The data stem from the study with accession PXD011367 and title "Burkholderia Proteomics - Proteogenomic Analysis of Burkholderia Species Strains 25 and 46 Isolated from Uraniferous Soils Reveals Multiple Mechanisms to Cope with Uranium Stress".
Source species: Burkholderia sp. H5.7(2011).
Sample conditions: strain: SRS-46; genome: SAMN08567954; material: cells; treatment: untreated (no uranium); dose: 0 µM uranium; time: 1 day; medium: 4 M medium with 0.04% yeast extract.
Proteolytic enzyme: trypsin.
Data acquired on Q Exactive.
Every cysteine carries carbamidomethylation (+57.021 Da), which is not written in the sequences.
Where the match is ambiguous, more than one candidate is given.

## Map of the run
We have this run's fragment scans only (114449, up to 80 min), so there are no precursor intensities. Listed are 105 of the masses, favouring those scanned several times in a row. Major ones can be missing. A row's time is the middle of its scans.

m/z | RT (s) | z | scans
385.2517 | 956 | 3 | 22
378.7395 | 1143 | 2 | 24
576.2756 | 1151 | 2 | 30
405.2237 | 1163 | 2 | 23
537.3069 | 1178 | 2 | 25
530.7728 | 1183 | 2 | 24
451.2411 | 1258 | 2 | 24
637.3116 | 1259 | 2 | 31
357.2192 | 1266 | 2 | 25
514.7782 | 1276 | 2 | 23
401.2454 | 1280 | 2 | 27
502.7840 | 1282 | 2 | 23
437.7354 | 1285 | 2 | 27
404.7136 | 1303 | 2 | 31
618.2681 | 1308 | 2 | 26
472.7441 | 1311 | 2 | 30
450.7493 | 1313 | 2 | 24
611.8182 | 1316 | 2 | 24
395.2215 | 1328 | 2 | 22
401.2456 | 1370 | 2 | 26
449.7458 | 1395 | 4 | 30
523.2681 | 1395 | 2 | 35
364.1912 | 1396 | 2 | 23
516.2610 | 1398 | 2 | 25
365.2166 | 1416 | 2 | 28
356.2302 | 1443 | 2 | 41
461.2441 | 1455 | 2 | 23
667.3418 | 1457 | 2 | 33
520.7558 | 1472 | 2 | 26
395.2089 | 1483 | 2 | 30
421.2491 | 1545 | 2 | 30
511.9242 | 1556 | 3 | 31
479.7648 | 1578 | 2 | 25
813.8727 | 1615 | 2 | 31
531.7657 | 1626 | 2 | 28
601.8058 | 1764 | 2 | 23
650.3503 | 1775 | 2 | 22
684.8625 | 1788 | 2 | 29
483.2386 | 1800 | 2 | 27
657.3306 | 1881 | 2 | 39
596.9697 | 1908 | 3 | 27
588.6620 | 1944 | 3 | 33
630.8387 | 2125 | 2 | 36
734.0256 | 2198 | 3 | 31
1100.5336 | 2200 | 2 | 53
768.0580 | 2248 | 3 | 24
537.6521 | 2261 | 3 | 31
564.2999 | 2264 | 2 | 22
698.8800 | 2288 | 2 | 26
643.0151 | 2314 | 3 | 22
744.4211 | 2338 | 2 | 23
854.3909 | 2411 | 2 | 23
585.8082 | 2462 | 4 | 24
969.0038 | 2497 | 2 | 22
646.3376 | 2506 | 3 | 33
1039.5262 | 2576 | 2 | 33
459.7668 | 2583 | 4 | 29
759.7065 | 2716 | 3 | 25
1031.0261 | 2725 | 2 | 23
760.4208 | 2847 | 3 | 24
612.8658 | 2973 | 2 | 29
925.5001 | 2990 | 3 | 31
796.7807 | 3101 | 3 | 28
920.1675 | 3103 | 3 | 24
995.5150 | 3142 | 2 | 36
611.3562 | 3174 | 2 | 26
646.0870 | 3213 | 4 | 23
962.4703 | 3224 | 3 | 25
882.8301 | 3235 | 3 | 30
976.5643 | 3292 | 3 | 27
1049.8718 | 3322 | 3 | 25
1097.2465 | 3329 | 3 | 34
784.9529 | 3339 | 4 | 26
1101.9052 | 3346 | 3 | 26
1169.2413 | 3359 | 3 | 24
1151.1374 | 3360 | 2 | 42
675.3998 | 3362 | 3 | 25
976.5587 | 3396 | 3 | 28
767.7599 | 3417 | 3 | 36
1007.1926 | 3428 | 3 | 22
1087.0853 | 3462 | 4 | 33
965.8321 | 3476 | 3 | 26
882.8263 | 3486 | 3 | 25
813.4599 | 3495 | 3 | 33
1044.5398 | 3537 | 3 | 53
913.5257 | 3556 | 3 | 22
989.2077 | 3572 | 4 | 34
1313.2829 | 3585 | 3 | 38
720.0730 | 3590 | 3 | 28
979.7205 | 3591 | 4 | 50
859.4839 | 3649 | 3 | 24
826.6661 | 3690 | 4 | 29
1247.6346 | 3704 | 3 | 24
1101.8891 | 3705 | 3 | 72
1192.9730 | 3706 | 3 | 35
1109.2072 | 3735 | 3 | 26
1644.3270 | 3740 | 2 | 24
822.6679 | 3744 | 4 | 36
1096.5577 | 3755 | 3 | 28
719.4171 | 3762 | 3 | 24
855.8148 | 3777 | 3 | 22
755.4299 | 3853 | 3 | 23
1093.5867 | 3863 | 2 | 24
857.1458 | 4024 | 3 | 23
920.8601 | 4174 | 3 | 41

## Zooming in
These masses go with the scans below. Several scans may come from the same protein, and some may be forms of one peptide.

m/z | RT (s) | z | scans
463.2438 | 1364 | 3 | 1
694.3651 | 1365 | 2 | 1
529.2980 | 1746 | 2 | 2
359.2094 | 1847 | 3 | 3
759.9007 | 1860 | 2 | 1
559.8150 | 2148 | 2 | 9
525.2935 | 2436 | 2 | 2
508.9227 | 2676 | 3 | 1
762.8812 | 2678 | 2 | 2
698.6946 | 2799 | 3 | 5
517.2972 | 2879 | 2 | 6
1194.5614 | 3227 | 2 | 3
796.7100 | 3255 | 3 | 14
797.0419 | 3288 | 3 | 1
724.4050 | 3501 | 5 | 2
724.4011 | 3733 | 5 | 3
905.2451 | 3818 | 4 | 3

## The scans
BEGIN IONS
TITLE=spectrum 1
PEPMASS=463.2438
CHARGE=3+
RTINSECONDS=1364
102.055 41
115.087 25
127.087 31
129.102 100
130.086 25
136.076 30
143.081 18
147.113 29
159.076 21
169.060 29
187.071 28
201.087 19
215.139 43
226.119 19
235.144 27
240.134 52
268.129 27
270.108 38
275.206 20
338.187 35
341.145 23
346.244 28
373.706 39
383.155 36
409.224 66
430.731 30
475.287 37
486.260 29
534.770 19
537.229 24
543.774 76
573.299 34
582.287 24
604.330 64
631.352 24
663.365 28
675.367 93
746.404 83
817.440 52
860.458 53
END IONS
Best candidate: LEDAVTQAKQER (confidence 90%)
Peak assignments:
| m/z | ion |
|---|---|
| 860.46 | y7 |
| 215.14 | a2 |
| 102.06 | imm. E |
| 573.30 | y10^2 |
| 430.73 | y7^2 |
| 631.35 | y5 |

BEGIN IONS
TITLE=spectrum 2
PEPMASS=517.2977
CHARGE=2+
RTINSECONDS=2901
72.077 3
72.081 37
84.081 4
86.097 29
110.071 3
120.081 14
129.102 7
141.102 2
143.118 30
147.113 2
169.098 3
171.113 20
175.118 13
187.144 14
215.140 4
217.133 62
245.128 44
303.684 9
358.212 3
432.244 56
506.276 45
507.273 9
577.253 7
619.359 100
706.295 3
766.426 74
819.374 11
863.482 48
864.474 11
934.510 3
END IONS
Best candidate: VAPFLSMLR (confidence 99%)
Peak assignments:
| m/z | ion |
|---|---|
| 619.36 | y5 |
| 766.43 | y6 |
| 432.24 | y7^2 |
| 863.48 | y7 |
| 506.28 | y4 |
| 245.13 | y4-NH3^2 |
| 72.08 | imm. V |
| 143.12 | a2 |
| 86.10 | imm. L/I |
| 171.11 | b2 |
| 120.08 | imm. F |
| 175.12 | y1 |
| 358.21 | int(PFL) |
| 169.10 | int(AP) |
| 934.51 | y8 |
| 141.10 | int(AP-CO) |

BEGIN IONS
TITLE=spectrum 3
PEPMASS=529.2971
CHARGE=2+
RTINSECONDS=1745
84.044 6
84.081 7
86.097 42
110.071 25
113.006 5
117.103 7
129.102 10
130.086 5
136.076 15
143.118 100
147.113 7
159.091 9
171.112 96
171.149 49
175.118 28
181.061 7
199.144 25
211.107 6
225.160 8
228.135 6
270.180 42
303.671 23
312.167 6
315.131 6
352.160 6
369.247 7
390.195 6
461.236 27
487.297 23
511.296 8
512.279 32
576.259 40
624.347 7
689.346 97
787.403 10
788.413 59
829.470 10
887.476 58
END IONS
Best candidate: AVVVLDAQDK (confidence 99%)
Peak assignments:
| m/z | ion |
|---|---|
| 143.12 | a2 |
| 689.35 | y6 |
| 171.11 | b2 |
| 788.41 | y7 |
| 887.48 | y8 |
| 171.15 | int(VV-CO) |
| 270.18 | b3 |
| 86.10 | imm. L/I |
| 576.26 | y5 |
| 461.24 | y4 |
| 199.14 | int(VV) |
| 129.10 | y1-H2O |
| 147.11 | y1 |
| 84.08 | imm. K-NH3 |
| 369.25 | b4 |
| 315.13 | int(DAQ) |
| 84.04 | imm. Q-NH3 |
| 390.20 | y3 |
| 130.09 | y1-NH3 |

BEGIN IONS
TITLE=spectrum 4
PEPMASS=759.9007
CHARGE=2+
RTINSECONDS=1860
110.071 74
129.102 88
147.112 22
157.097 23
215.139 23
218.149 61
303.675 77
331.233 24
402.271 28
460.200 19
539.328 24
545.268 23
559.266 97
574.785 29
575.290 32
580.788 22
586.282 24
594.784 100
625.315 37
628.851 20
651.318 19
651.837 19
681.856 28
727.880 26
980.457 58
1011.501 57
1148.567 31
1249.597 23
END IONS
Best candidate: GVITHDELDHAIAK (confidence 99%)
Peak assignments:
| m/z | ion |
|---|---|
| 594.78 | b11^2 |
| 559.27 | b10^2 |
| 129.10 | a2 |
| 110.07 | imm. H |
| 218.15 | y2 |
| 980.46 | b9 |
| 1011.50 | y9 |
| 625.32 | y11^2 |
| 575.29 | y10^2 M+1 |
| 1148.57 | y10 |
| 574.79 | y10^2 |
| 681.86 | y12^2 |
| 402.27 | y4 |
| 539.33 | y5 |
| 331.23 | y3 |
| 157.10 | b2 |
| 215.14 | int(IT) |
| 147.11 | y1 |
| 651.32 | b12^2 |

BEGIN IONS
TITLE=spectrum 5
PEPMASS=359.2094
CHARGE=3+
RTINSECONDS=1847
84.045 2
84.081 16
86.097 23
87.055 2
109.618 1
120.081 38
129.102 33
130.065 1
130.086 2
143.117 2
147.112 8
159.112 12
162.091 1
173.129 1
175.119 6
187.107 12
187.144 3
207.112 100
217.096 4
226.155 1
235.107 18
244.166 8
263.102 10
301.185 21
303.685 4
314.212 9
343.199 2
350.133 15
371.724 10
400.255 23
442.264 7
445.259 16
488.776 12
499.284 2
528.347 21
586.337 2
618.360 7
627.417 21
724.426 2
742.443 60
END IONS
Best candidate: VSFDVKVGPK (confidence 99%)
Peak assignments:
| m/z | ion |
|---|---|
| 207.11 | int(SF-CO) |
| 742.44 | y7 |
| 120.08 | imm. F |
| 129.10 | y1-H2O |
| 400.26 | y4 |
| 627.42 | y6 |
| 528.35 | y5 |
| 301.19 | y3 |
| 235.11 | int(SF) |
| 84.08 | imm. K-NH3 |
| 445.26 | y8^2 |
| 350.13 | int(SFD) |
| 488.78 | y9^2 |
| 159.11 | a2 |
| 187.11 | b2 |
| 371.72 | y7^2 |
| 263.10 | int(FD) |
| 314.21 | y6^2 |
| 147.11 | y1 |
| 244.17 | y2 |
| 442.26 | int(DVKV) |
| 217.10 | int(SF-H2O) |
| 724.43 | y7-H2O |
| 130.09 | y1-NH3 |
| 226.16 | y2-H2O |

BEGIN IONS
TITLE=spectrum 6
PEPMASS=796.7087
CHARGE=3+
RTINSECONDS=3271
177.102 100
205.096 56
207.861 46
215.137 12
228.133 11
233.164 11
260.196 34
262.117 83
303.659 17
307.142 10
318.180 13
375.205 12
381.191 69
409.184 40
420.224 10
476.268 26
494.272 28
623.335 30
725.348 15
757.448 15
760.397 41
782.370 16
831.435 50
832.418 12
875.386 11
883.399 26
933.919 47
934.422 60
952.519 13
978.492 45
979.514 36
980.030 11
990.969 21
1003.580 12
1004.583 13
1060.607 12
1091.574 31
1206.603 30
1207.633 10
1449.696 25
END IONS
Best candidate: GFGFITSDNGGEDLFAHFSEIK (confidence 99%)
Peak assignments:
| m/z | ion |
|---|---|
| 177.10 | a2 |
| 262.12 | b3 |
| 381.19 | a4 |
| 934.42 | y17^2 M+1 |
| 205.10 | b2 |
| 831.44 | y7 |
| 933.92 | y17^2 |
| 978.49 | y8 |
| 760.40 | y6 |
| 409.18 | b4 |
| 260.20 | y2 |
| 1091.57 | y9 |
| 1206.60 | y10 |
| 623.34 | y5 |
| 476.27 | y4 |
| 883.40 | b17^2 |
| 1449.70 | y13 |
| 303.66 | y5-NH3^2 |
| 782.37 | y14^2 |
| 725.35 | y13^2 |
| 318.18 | int(GFI) |
| 215.14 | int(IT) |

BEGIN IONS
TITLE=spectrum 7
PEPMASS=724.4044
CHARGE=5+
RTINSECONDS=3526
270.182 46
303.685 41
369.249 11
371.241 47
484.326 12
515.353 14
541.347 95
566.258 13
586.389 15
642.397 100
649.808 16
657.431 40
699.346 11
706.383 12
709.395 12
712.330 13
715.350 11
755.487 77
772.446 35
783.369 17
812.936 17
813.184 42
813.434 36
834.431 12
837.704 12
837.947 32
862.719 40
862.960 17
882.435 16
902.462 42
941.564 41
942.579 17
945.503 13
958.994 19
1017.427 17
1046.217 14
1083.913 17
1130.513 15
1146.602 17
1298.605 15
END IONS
Best candidate: AVVVLDAQDKVIHAELVGEIKDEPNYDAALAALK (confidence 75%) or AVVVLDAQDKVIHAQLVGEIKDEPNYDAALAALK with an M+1 precursor (confidence 10%)
Different peptides fit this precursor.
Peak assignments for the first candidate:
| m/z | ion |
|---|---|
| 270.18 | b3 |
| 657.43 | y7 |
| 772.45 | y8 |
| 958.99 | y18^2 |
| 1146.60 | y11 |
| 1083.91 | y30^3 |
| 586.39 | y6 |
| 1046.22 | y29^3 |
| 515.35 | y5 |
| 369.25 | b4 |
Probable second peptide in the scan: DGPSAGGAMTTALVSVLTGIPVR [z=3] - y3 371.24, y4 484.33, y5 541.35, b12 1017.43, b13 1130.51

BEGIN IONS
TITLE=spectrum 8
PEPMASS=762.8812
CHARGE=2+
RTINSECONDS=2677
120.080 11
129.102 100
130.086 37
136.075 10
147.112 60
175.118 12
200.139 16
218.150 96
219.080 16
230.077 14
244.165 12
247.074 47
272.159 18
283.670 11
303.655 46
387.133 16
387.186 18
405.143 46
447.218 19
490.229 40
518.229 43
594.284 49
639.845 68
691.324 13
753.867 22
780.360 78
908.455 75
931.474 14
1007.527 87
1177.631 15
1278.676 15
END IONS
Best candidate: MDTGIVKWFNDAK (confidence 99%)
Peak assignments:
| m/z | ion |
|---|---|
| 129.10 | y1-H2O |
| 218.15 | y2 |
| 1007.53 | y8 |
| 780.36 | y6 |
| 908.46 | y7 |
| 639.85 | y11^2 |
| 147.11 | y1 |
| 594.28 | y5 |
| 247.07 | b2 |
| 405.14 | b4 |
| 518.23 | b5 |
| 490.23 | a5 |
| 130.09 | y1-NH3 |
| 753.87 | precursor-H2O^2 |
| 447.22 | y4 |
| 272.16 | int(TGI) |
| 387.19 | int(DTGI) |
| 387.13 | b4-H2O |
| 219.08 | a2 |
| 200.14 | y2-H2O |
| 1177.63 | y10 |
| 1278.68 | y11 |
| 931.47 | b8 |
| 230.08 | int(ND) |
| 120.08 | imm. F |

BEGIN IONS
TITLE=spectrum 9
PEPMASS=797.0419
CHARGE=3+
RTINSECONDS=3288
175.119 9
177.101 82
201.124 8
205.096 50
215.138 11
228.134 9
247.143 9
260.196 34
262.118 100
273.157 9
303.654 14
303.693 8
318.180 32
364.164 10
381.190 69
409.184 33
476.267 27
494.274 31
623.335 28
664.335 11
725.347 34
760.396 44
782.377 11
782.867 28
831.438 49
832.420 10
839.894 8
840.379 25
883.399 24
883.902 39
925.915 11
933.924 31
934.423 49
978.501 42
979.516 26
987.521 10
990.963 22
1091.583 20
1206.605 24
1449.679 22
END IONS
Relative to scan 6, the neutral mass is about 1.00 Da heavier. The peaks in common include scan 6's y5, y6, y7, y8, y9, y10, y13 and y13^2. Shifted by that mass, divided by the ion's charge: scan 6's b17^2 to 883.90, y14^2 to 782.87, y17^2 to 934.42.
Best candidate: GFGFITSDN[+0.9840]GGEDLFAHFSEIK (confidence 98%)
Peak assignments:
| m/z | ion |
|---|---|
| 262.12 | b3 |
| 177.10 | a2 |
| 381.19 | a4 |
| 205.10 | b2 |
| 934.42 | y17^2 |
| 831.44 | y7 |
| 760.40 | y6 |
| 978.50 | y8 |
| 883.90 | b17^2 |
| 725.35 | y13^2 |
| 260.20 | y2 |
| 409.18 | b4 |
| 318.18 | int(GFI) |
| 782.87 | y14^2 |
| 623.34 | y5 |
| 476.27 | y4 |
| 840.38 | y15^2 |
| 1206.61 | y10 |
| 1449.68 | y13 |
| 990.96 | y18^2 |
| 1091.58 | y9 |
| 925.92 | y17-NH3^2 |
| 215.14 | int(IT) |

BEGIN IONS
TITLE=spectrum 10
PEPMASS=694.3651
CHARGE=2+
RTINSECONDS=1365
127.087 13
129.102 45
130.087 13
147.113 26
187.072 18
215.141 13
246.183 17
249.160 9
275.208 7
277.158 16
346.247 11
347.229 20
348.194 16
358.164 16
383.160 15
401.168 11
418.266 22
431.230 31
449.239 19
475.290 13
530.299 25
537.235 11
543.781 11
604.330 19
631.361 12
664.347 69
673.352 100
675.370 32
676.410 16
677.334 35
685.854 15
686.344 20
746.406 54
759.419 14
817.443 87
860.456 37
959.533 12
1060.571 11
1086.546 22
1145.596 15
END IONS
Best candidate: LEDAVTQAKQER (confidence 90%)
Peak assignments:
| m/z | ion |
|---|---|
| 860.46 | y7 |
| 358.16 | b3 |
| 1145.60 | y10 |
| 685.85 | precursor-NH3^2 |
| 759.42 | y6 |
| 215.14 | a2 |
| 959.53 | y8 |
| 631.36 | y5 |

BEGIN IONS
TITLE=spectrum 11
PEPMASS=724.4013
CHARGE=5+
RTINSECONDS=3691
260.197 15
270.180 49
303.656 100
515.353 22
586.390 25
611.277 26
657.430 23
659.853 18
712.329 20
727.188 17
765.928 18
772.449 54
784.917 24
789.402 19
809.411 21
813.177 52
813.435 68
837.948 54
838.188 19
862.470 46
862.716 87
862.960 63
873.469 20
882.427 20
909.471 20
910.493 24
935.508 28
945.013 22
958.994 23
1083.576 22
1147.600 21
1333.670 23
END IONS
Best candidate: AVVVLDAQDKVIHAELVGEIKDEPNYDAALAALK (confidence 75%) or AVVVLDAQDKVIHAQLVGEIKDEPNYDAALAALK with an M+1 precursor (confidence 15%)
Different peptides fit this precursor.
Peak assignments for the first candidate:
| m/z | ion |
|---|---|
| 772.45 | y8 |
| 270.18 | b3 |
| 935.51 | y9 |
| 586.39 | y6 |
| 657.43 | y7 |
| 958.99 | y18^2 |
| 515.35 | y5 |
| 909.47 | y17^2 |
| 260.20 | y2 |

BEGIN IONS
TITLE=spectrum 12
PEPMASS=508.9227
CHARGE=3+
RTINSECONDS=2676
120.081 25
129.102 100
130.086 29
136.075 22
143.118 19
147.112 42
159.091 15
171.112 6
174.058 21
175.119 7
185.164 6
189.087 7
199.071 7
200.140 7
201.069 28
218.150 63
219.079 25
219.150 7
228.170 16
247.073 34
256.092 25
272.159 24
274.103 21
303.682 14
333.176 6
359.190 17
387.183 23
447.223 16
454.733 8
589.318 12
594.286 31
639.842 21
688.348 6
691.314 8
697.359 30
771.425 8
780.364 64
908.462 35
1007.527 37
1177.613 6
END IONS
The same neutral mass as scan 8, in a different charge state and at about the same time. Recurring here: that scan's y1, y2, y4, y5, y6, y7, y8 and y11^2.
Best candidate: MDTGIVKWFNDAK (confidence 99%)
Peak assignments:
| m/z | ion |
|---|---|
| 129.10 | y1-H2O |
| 780.36 | y6 |
| 218.15 | y2 |
| 147.11 | y1 |
| 1007.53 | y8 |
| 908.46 | y7 |
| 247.07 | b2 |
| 594.29 | y5 |
| 697.36 | y12^2 |
| 130.09 | y1-NH3 |
| 256.09 | int(DTG-H2O) |
| 219.08 | a2 |
| 120.08 | imm. F |
| 272.16 | int(TGI) |
| 387.18 | int(DTGI) |
| 274.10 | int(DTG) |
| 639.84 | y11^2 |
| 143.12 | int(GI-CO) |
| 447.22 | y4 |
| 228.17 | int(VK) |
| 159.09 | imm. W |
| 589.32 | y10^2 |
| 454.73 | y7^2 |
| 200.14 | y2-H2O |
| 333.18 | y3 |
| 688.35 | y12-H2O^2 |
| 171.11 | int(GI) |

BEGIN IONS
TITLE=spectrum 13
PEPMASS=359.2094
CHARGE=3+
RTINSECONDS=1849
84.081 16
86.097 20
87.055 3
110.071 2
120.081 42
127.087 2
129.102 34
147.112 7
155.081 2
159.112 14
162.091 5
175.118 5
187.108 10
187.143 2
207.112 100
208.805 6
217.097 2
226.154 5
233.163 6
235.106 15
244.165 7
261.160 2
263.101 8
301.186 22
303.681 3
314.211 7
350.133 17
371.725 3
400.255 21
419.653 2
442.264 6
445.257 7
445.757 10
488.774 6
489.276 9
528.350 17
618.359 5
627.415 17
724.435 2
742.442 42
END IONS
The same precursor as scan 5 and at about the same time. Shared peaks include scan 5's y4, y5, y6, y6^2, y7, y7^2, y8^2 and y9^2.
Best candidate: VSFDVKVGPK (confidence 99%)
Peak assignments:
| m/z | ion |
|---|---|
| 207.11 | int(SF-CO) |
| 742.44 | y7 |
| 120.08 | imm. F |
| 129.10 | y1-H2O |
| 301.19 | y3 |
| 400.26 | y4 |
| 627.42 | y6 |
| 350.13 | int(SFD) |
| 528.35 | y5 |
| 84.08 | imm. K-NH3 |
| 235.11 | int(SF) |
| 159.11 | a2 |
| 187.11 | b2 |
| 263.10 | int(FD) |
| 314.21 | y6^2 |
| 147.11 | y1 |
| 445.26 | y8^2 |
| 244.17 | y2 |
| 488.77 | y9^2 |
| 442.26 | int(DVKV) |
| 226.15 | y2-H2O |
| 371.73 | y7^2 |
| 724.44 | y7-H2O |
| 217.10 | int(SF-H2O) |
| 155.08 | int(GP) |
| 127.09 | int(GP-CO) |

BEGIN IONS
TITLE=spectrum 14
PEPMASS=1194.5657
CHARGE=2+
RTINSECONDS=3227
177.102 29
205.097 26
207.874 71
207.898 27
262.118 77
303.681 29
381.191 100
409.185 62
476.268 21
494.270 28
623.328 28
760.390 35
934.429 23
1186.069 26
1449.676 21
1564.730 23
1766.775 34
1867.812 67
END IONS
The same neutral mass as scan 6, in a different charge state. Shared peaks include scan 6's b2, b3, b4, y4, y6 and y13.
Best candidate: GFGFITSDNGGEDLFAHFSEIK (confidence 90%)
Peak assignments:
| m/z | ion |
|---|---|
| 381.19 | a4 |
| 262.12 | b3 |
| 409.19 | b4 |
| 760.39 | y6 |
| 177.10 | a2 |
| 623.33 | b6 |
| 1186.07 | precursor-NH3^2 |
| 205.10 | b2 |
| 1449.68 | y13 |
| 476.27 | y4 |

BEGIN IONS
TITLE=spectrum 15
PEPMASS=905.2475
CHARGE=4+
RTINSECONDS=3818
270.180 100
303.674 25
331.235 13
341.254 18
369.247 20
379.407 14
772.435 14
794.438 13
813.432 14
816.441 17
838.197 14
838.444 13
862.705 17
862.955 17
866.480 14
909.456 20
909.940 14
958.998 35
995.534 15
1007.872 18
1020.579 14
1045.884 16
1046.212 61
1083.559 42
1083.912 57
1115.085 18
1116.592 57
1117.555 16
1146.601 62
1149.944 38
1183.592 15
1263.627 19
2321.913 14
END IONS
Best candidate: AVVVLDAQDKVIHAQLVGEIKDEPNYDAALAALK with an M+1 precursor (confidence 80%) or AVVVLDAQDKVIHAELVGEIKDEPNYDAALAALK (confidence 10%)
Different peptides fit this precursor.
Peak assignments for the first candidate:
| m/z | ion |
|---|---|
| 270.18 | b3 |
| 1146.60 | y11 |
| 1046.21 | y29^3 M+1 |
| 1116.59 | y31^3 |
| 1083.56 | y30^3 |
| 959.00 | y18^2 |
| 369.25 | b4 |
| 909.46 | y17^2 |
| 341.25 | a4 |
| 1115.09 | y21^2 |
| 816.44 | y15^2 |
| 1045.88 | y29^3 |
| 1183.59 | y22^2 |
| 331.24 | y3 |
| 794.44 | b15^2 |

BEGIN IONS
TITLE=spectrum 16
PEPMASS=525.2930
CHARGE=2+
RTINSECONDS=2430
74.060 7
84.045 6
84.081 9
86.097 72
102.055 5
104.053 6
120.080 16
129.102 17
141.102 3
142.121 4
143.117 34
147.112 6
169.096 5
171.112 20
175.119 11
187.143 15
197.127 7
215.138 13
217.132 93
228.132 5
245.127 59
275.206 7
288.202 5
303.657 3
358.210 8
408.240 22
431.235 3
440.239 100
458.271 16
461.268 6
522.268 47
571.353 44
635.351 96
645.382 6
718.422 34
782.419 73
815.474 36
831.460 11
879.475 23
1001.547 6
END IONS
Relative to scan 2, the neutral mass is about 15.99 Da heavier. The peaks in common include that scan's b2 and y1. Shifted by that mass, divided by the ion's charge: scan 2's y4 to 522.27, y5 to 635.35, y6 to 782.42, y7 to 879.48, y7^2 to 440.24.
Best candidate: VAPFLSM[+15.9949]LR (confidence 99%)
Peak assignments:
| m/z | ion |
|---|---|
| 440.24 | y7^2 |
| 635.35 | y5 |
| 217.13 | int(PF-CO) |
| 782.42 | y6 |
| 86.10 | imm. L/I |
| 245.13 | int(PF) |
| 522.27 | y4 |
| 571.35 | y5-CH4SO |
| 815.47 | y7-CH4SO |
| 718.42 | y6-CH4SO |
| 143.12 | a2 |
| 879.48 | y7 |
| 408.24 | y7-CH4SO^2 |
| 171.11 | b2 |
| 458.27 | y4-CH4SO |
| 120.08 | imm. F |
| 175.12 | y1 |
| 358.21 | int(PFL) |
| 104.05 | imm. M |
| 288.20 | y2 |
| 169.10 | int(AP) |
| 141.10 | int(AP-CO) |
| 431.24 | y7-H2O^2 |

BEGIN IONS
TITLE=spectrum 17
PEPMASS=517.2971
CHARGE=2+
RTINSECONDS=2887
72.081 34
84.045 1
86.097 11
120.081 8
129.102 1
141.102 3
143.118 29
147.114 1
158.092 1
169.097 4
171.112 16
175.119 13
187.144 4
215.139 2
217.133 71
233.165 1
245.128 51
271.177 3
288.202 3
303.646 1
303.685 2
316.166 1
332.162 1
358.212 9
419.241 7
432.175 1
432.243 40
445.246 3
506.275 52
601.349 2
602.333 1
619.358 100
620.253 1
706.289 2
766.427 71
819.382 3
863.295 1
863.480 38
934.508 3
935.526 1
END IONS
The same precursor as scan 2 and at about the same time. Recurring here: that scan's b2, y1, y4, y5, y6, y7, y7^2 and y8.
Best candidate: VAPFLSMLR (confidence 99%)
Peak assignments:
| m/z | ion |
|---|---|
| 619.36 | y5 |
| 766.43 | y6 |
| 506.28 | y4 |
| 245.13 | y4-NH3^2 |
| 432.24 | y7^2 |
| 863.48 | y7 |
| 72.08 | imm. V |
| 143.12 | a2 |
| 171.11 | b2 |
| 175.12 | y1 |
| 86.10 | imm. L/I |
| 358.21 | int(PFL) |
| 120.08 | imm. F |
| 419.24 | y3 |
| 169.10 | int(AP) |
| 141.10 | int(AP-CO) |
| 445.25 | int(PFLS) |
| 288.20 | y2 |
| 271.18 | y2-NH3 |
| 934.51 | y8 |
| 601.35 | y5-H2O |
| 316.17 | int(APF) |
| 158.09 | y1-NH3 |
| 332.16 | int(LSM) |
| 602.33 | y5-NH3 |

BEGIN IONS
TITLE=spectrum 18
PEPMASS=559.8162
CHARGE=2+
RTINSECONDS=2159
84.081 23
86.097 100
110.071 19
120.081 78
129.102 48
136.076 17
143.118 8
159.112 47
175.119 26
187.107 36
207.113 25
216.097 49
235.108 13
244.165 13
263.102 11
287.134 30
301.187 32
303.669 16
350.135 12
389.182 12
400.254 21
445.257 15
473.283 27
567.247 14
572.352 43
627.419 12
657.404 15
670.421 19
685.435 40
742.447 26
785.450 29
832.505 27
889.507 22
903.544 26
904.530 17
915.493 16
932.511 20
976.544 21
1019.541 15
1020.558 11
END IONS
Against scan 5, this peptide measures about 43.01 Da heavier. The peaks in common include that scan's b2, y2, y3 and y4. Shifted by that mass: scan 5's y6 to 670.42, y7 to 785.45.
Best candidate: VSFDVK[+43.0058]VGPK (confidence 90%)
Peak assignments:
| m/z | ion |
|---|---|
| 120.08 | imm. F |
| 129.10 | y1-H2O |
| 159.11 | a2 |
| 187.11 | b2 |
| 301.19 | y3 |
| 785.45 | y7 |
| 84.08 | imm. K-NH3 |
| 400.25 | y4 |
| 932.51 | y8 |
| 670.42 | y6 |
| 915.49 | y8-NH3 |
| 1019.54 | y9 |
| 244.17 | y2 |
| 350.14 | int(SFD) |

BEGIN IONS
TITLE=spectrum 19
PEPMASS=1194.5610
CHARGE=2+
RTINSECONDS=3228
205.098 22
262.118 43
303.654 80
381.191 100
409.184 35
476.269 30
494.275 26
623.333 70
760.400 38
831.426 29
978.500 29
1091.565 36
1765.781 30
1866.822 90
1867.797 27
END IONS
The same neutral mass as scan 6, at another charge. The peaks in common include scan 6's b2, b3, b4, y4, y5, y6, y7 and y8.
Best candidate: GFGFITSDNGGEDLFAHFSEIK (confidence 90%)
Peak assignments:
| m/z | ion |
|---|---|
| 381.19 | a4 |
| 1866.82 | y17 |
| 623.33 | y5 |
| 262.12 | b3 |
| 760.40 | y6 |
| 409.18 | b4 |
| 1765.78 | b17 |
| 476.27 | y4 |
| 831.43 | y7 |
| 978.50 | y8 |
| 205.10 | b2 |

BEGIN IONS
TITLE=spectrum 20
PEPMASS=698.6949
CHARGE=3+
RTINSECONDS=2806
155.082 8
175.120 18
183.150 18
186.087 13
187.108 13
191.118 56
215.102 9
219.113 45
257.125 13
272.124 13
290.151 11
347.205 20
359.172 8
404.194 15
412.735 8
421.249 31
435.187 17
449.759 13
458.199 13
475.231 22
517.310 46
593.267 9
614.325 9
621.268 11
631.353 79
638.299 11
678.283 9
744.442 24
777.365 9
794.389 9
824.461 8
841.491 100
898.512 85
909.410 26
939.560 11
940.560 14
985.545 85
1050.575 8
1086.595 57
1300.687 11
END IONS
Best candidate: AFANAYGVDVTSGPLNGLTAR (confidence 99%)
Peak assignments:
| m/z | ion |
|---|---|
| 841.49 | y8 |
| 985.55 | y10 |
| 898.51 | y9 |
| 631.35 | y6 |
| 1086.60 | y11 |
| 191.12 | a2 |
| 517.31 | y5 |
| 219.11 | b2 |
| 421.25 | y8^2 |
| 909.41 | b9 |
| 744.44 | y7 |
| 475.23 | b5 |
| 347.21 | y3 |
| 175.12 | y1 |
| 435.19 | int(YGVD) |
| 404.19 | b4 |
| 449.76 | y9^2 |
| 186.09 | int(AN) |
| 257.13 | int(ANA) |
| 187.11 | int(VD-CO) |
| 272.12 | int(GVD) |
| 621.27 | b6-NH3 |
| 638.30 | b6 |
| 290.15 | b3 |
| 1300.69 | y13 |
| 678.28 | b7-NH3 |
| 777.37 | b8-NH3 |
| 794.39 | b8 |
| 614.33 | y6-NH3 |
| 215.10 | int(VD) |
| 412.74 | y8-NH3^2 |
| 155.08 | int(GP) |
| 824.46 | y8-NH3 |

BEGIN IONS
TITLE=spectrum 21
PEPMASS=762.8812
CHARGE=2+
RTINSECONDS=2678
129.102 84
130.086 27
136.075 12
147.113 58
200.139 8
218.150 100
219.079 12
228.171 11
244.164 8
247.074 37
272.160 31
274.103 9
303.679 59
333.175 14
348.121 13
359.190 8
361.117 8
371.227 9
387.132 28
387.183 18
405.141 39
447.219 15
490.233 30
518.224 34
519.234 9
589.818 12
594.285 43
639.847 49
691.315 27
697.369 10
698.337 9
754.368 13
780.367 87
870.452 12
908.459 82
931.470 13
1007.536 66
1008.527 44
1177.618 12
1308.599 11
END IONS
The same precursor as scan 8 and at about the same time. The peaks in common include scan 8's y2, y4, y5, y6, y7, y8, y10 and y11^2.
Best candidate: MDTGIVKWFNDAK (confidence 99%)
Peak assignments:
| m/z | ion |
|---|---|
| 218.15 | y2 |
| 780.37 | y6 |
| 129.10 | y1-H2O |
| 908.46 | y7 |
| 1007.54 | y8 |
| 147.11 | y1 |
| 639.85 | y11^2 |
| 594.29 | y5 |
| 405.14 | b4 |
| 247.07 | b2 |
| 518.22 | b5 |
| 272.16 | int(TGI) |
| 490.23 | a5 |
| 387.13 | b4-H2O |
| 130.09 | y1-NH3 |
| 447.22 | y4 |
| 333.18 | y3 |
| 754.37 | precursor-NH3^2 |
| 348.12 | b3 |
| 931.47 | b8 |
| 1177.62 | y10 |
| 219.08 | a2 |
| 228.17 | int(VK) |
| 371.23 | int(TGIV) |
| 274.10 | int(DTG) |
| 200.14 | y2-H2O |

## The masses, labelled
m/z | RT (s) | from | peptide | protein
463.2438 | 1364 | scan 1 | LEDAVTQAKQER | DUF1840 domain-containing protein (A0A105IHK9)
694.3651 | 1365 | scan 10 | LEDAVTQAKQER | DUF1840 domain-containing protein (A0A105IHK9)
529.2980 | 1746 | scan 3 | AVVVLDAQDK | tpx
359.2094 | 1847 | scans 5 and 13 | VSFDVKVGPK | Cold shock-like protein CspA (A0A107QLG1)
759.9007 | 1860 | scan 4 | GVITHDELDHAIAK | DUF1840 domain-containing protein (A0A105IHK9)
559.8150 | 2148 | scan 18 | VSFDVK[+43.0058]VGPK | Cold shock-like protein CspA (A0A107QLG1)
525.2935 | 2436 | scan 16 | VAPFLSM[+15.9949]LR | DUF1840 domain-containing protein (A0A105IHK9)
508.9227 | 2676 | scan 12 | MDTGIVKWFNDAK | Cold shock-like protein CspA (A0A107QLG1)
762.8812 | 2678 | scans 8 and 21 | MDTGIVKWFNDAK | Cold shock-like protein CspA (A0A107QLG1)
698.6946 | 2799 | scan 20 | AFANAYGVDVTSGPLNGLTAR | tpx
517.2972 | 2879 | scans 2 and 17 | VAPFLSMLR | DUF1840 domain-containing protein (A0A105IHK9)
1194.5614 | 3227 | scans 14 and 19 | GFGFITSDNGGEDLFAHFSEIK | Cold shock-like protein CspA (A0A107QLG1)
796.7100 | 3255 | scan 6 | GFGFITSDNGGEDLFAHFSEIK | Cold shock-like protein CspA (A0A107QLG1)
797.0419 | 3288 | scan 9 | GFGFITSDN[+0.9840]GGEDLFAHFSEIK | Cold shock-like protein CspA (A0A107QLG1)
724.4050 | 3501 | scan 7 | AVVVLDAQDKVIHAELVGEIKDEPNYDAALAALK (uncertain) | tpx, if the peptide is right
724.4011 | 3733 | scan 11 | AVVVLDAQDKVIHAELVGEIKDEPNYDAALAALK (uncertain) | tpx, if the peptide is right
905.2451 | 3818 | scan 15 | AVVVLDAQDKVIHAQLVGEIKDEPNYDAALAALK with an M+1 precursor (uncertain) | a variant or close relative of tpx, if the peptide is right

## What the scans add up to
- Scans 1, 2, 4, 10, 16 and 17: 3 peptides of DUF1840 domain-containing protein (DF015_03105, A0A105IHK9, Burkholderia ubonensis). These scans cover residues 34-59 and 86-94 of its 107 residues.
- Scans 3 and 20: 2 peptides of Thiol peroxidase (tpx, A0AAQ0JJ39, Burkholderia cepacia). These scans cover residues 113-143 of its 167 residues. Scans 7, 11 and 15 may belong here too.
- Scans 5, 6, 8, 9, 12, 13, 14, 18, 19 and 21: 3 peptides of Cold shock-like protein CspA (BGV66_03565, A0A107QLG1, Burkholderia ubonensis). These scans cover residues 1-35 and 48-57 of its 67 residues.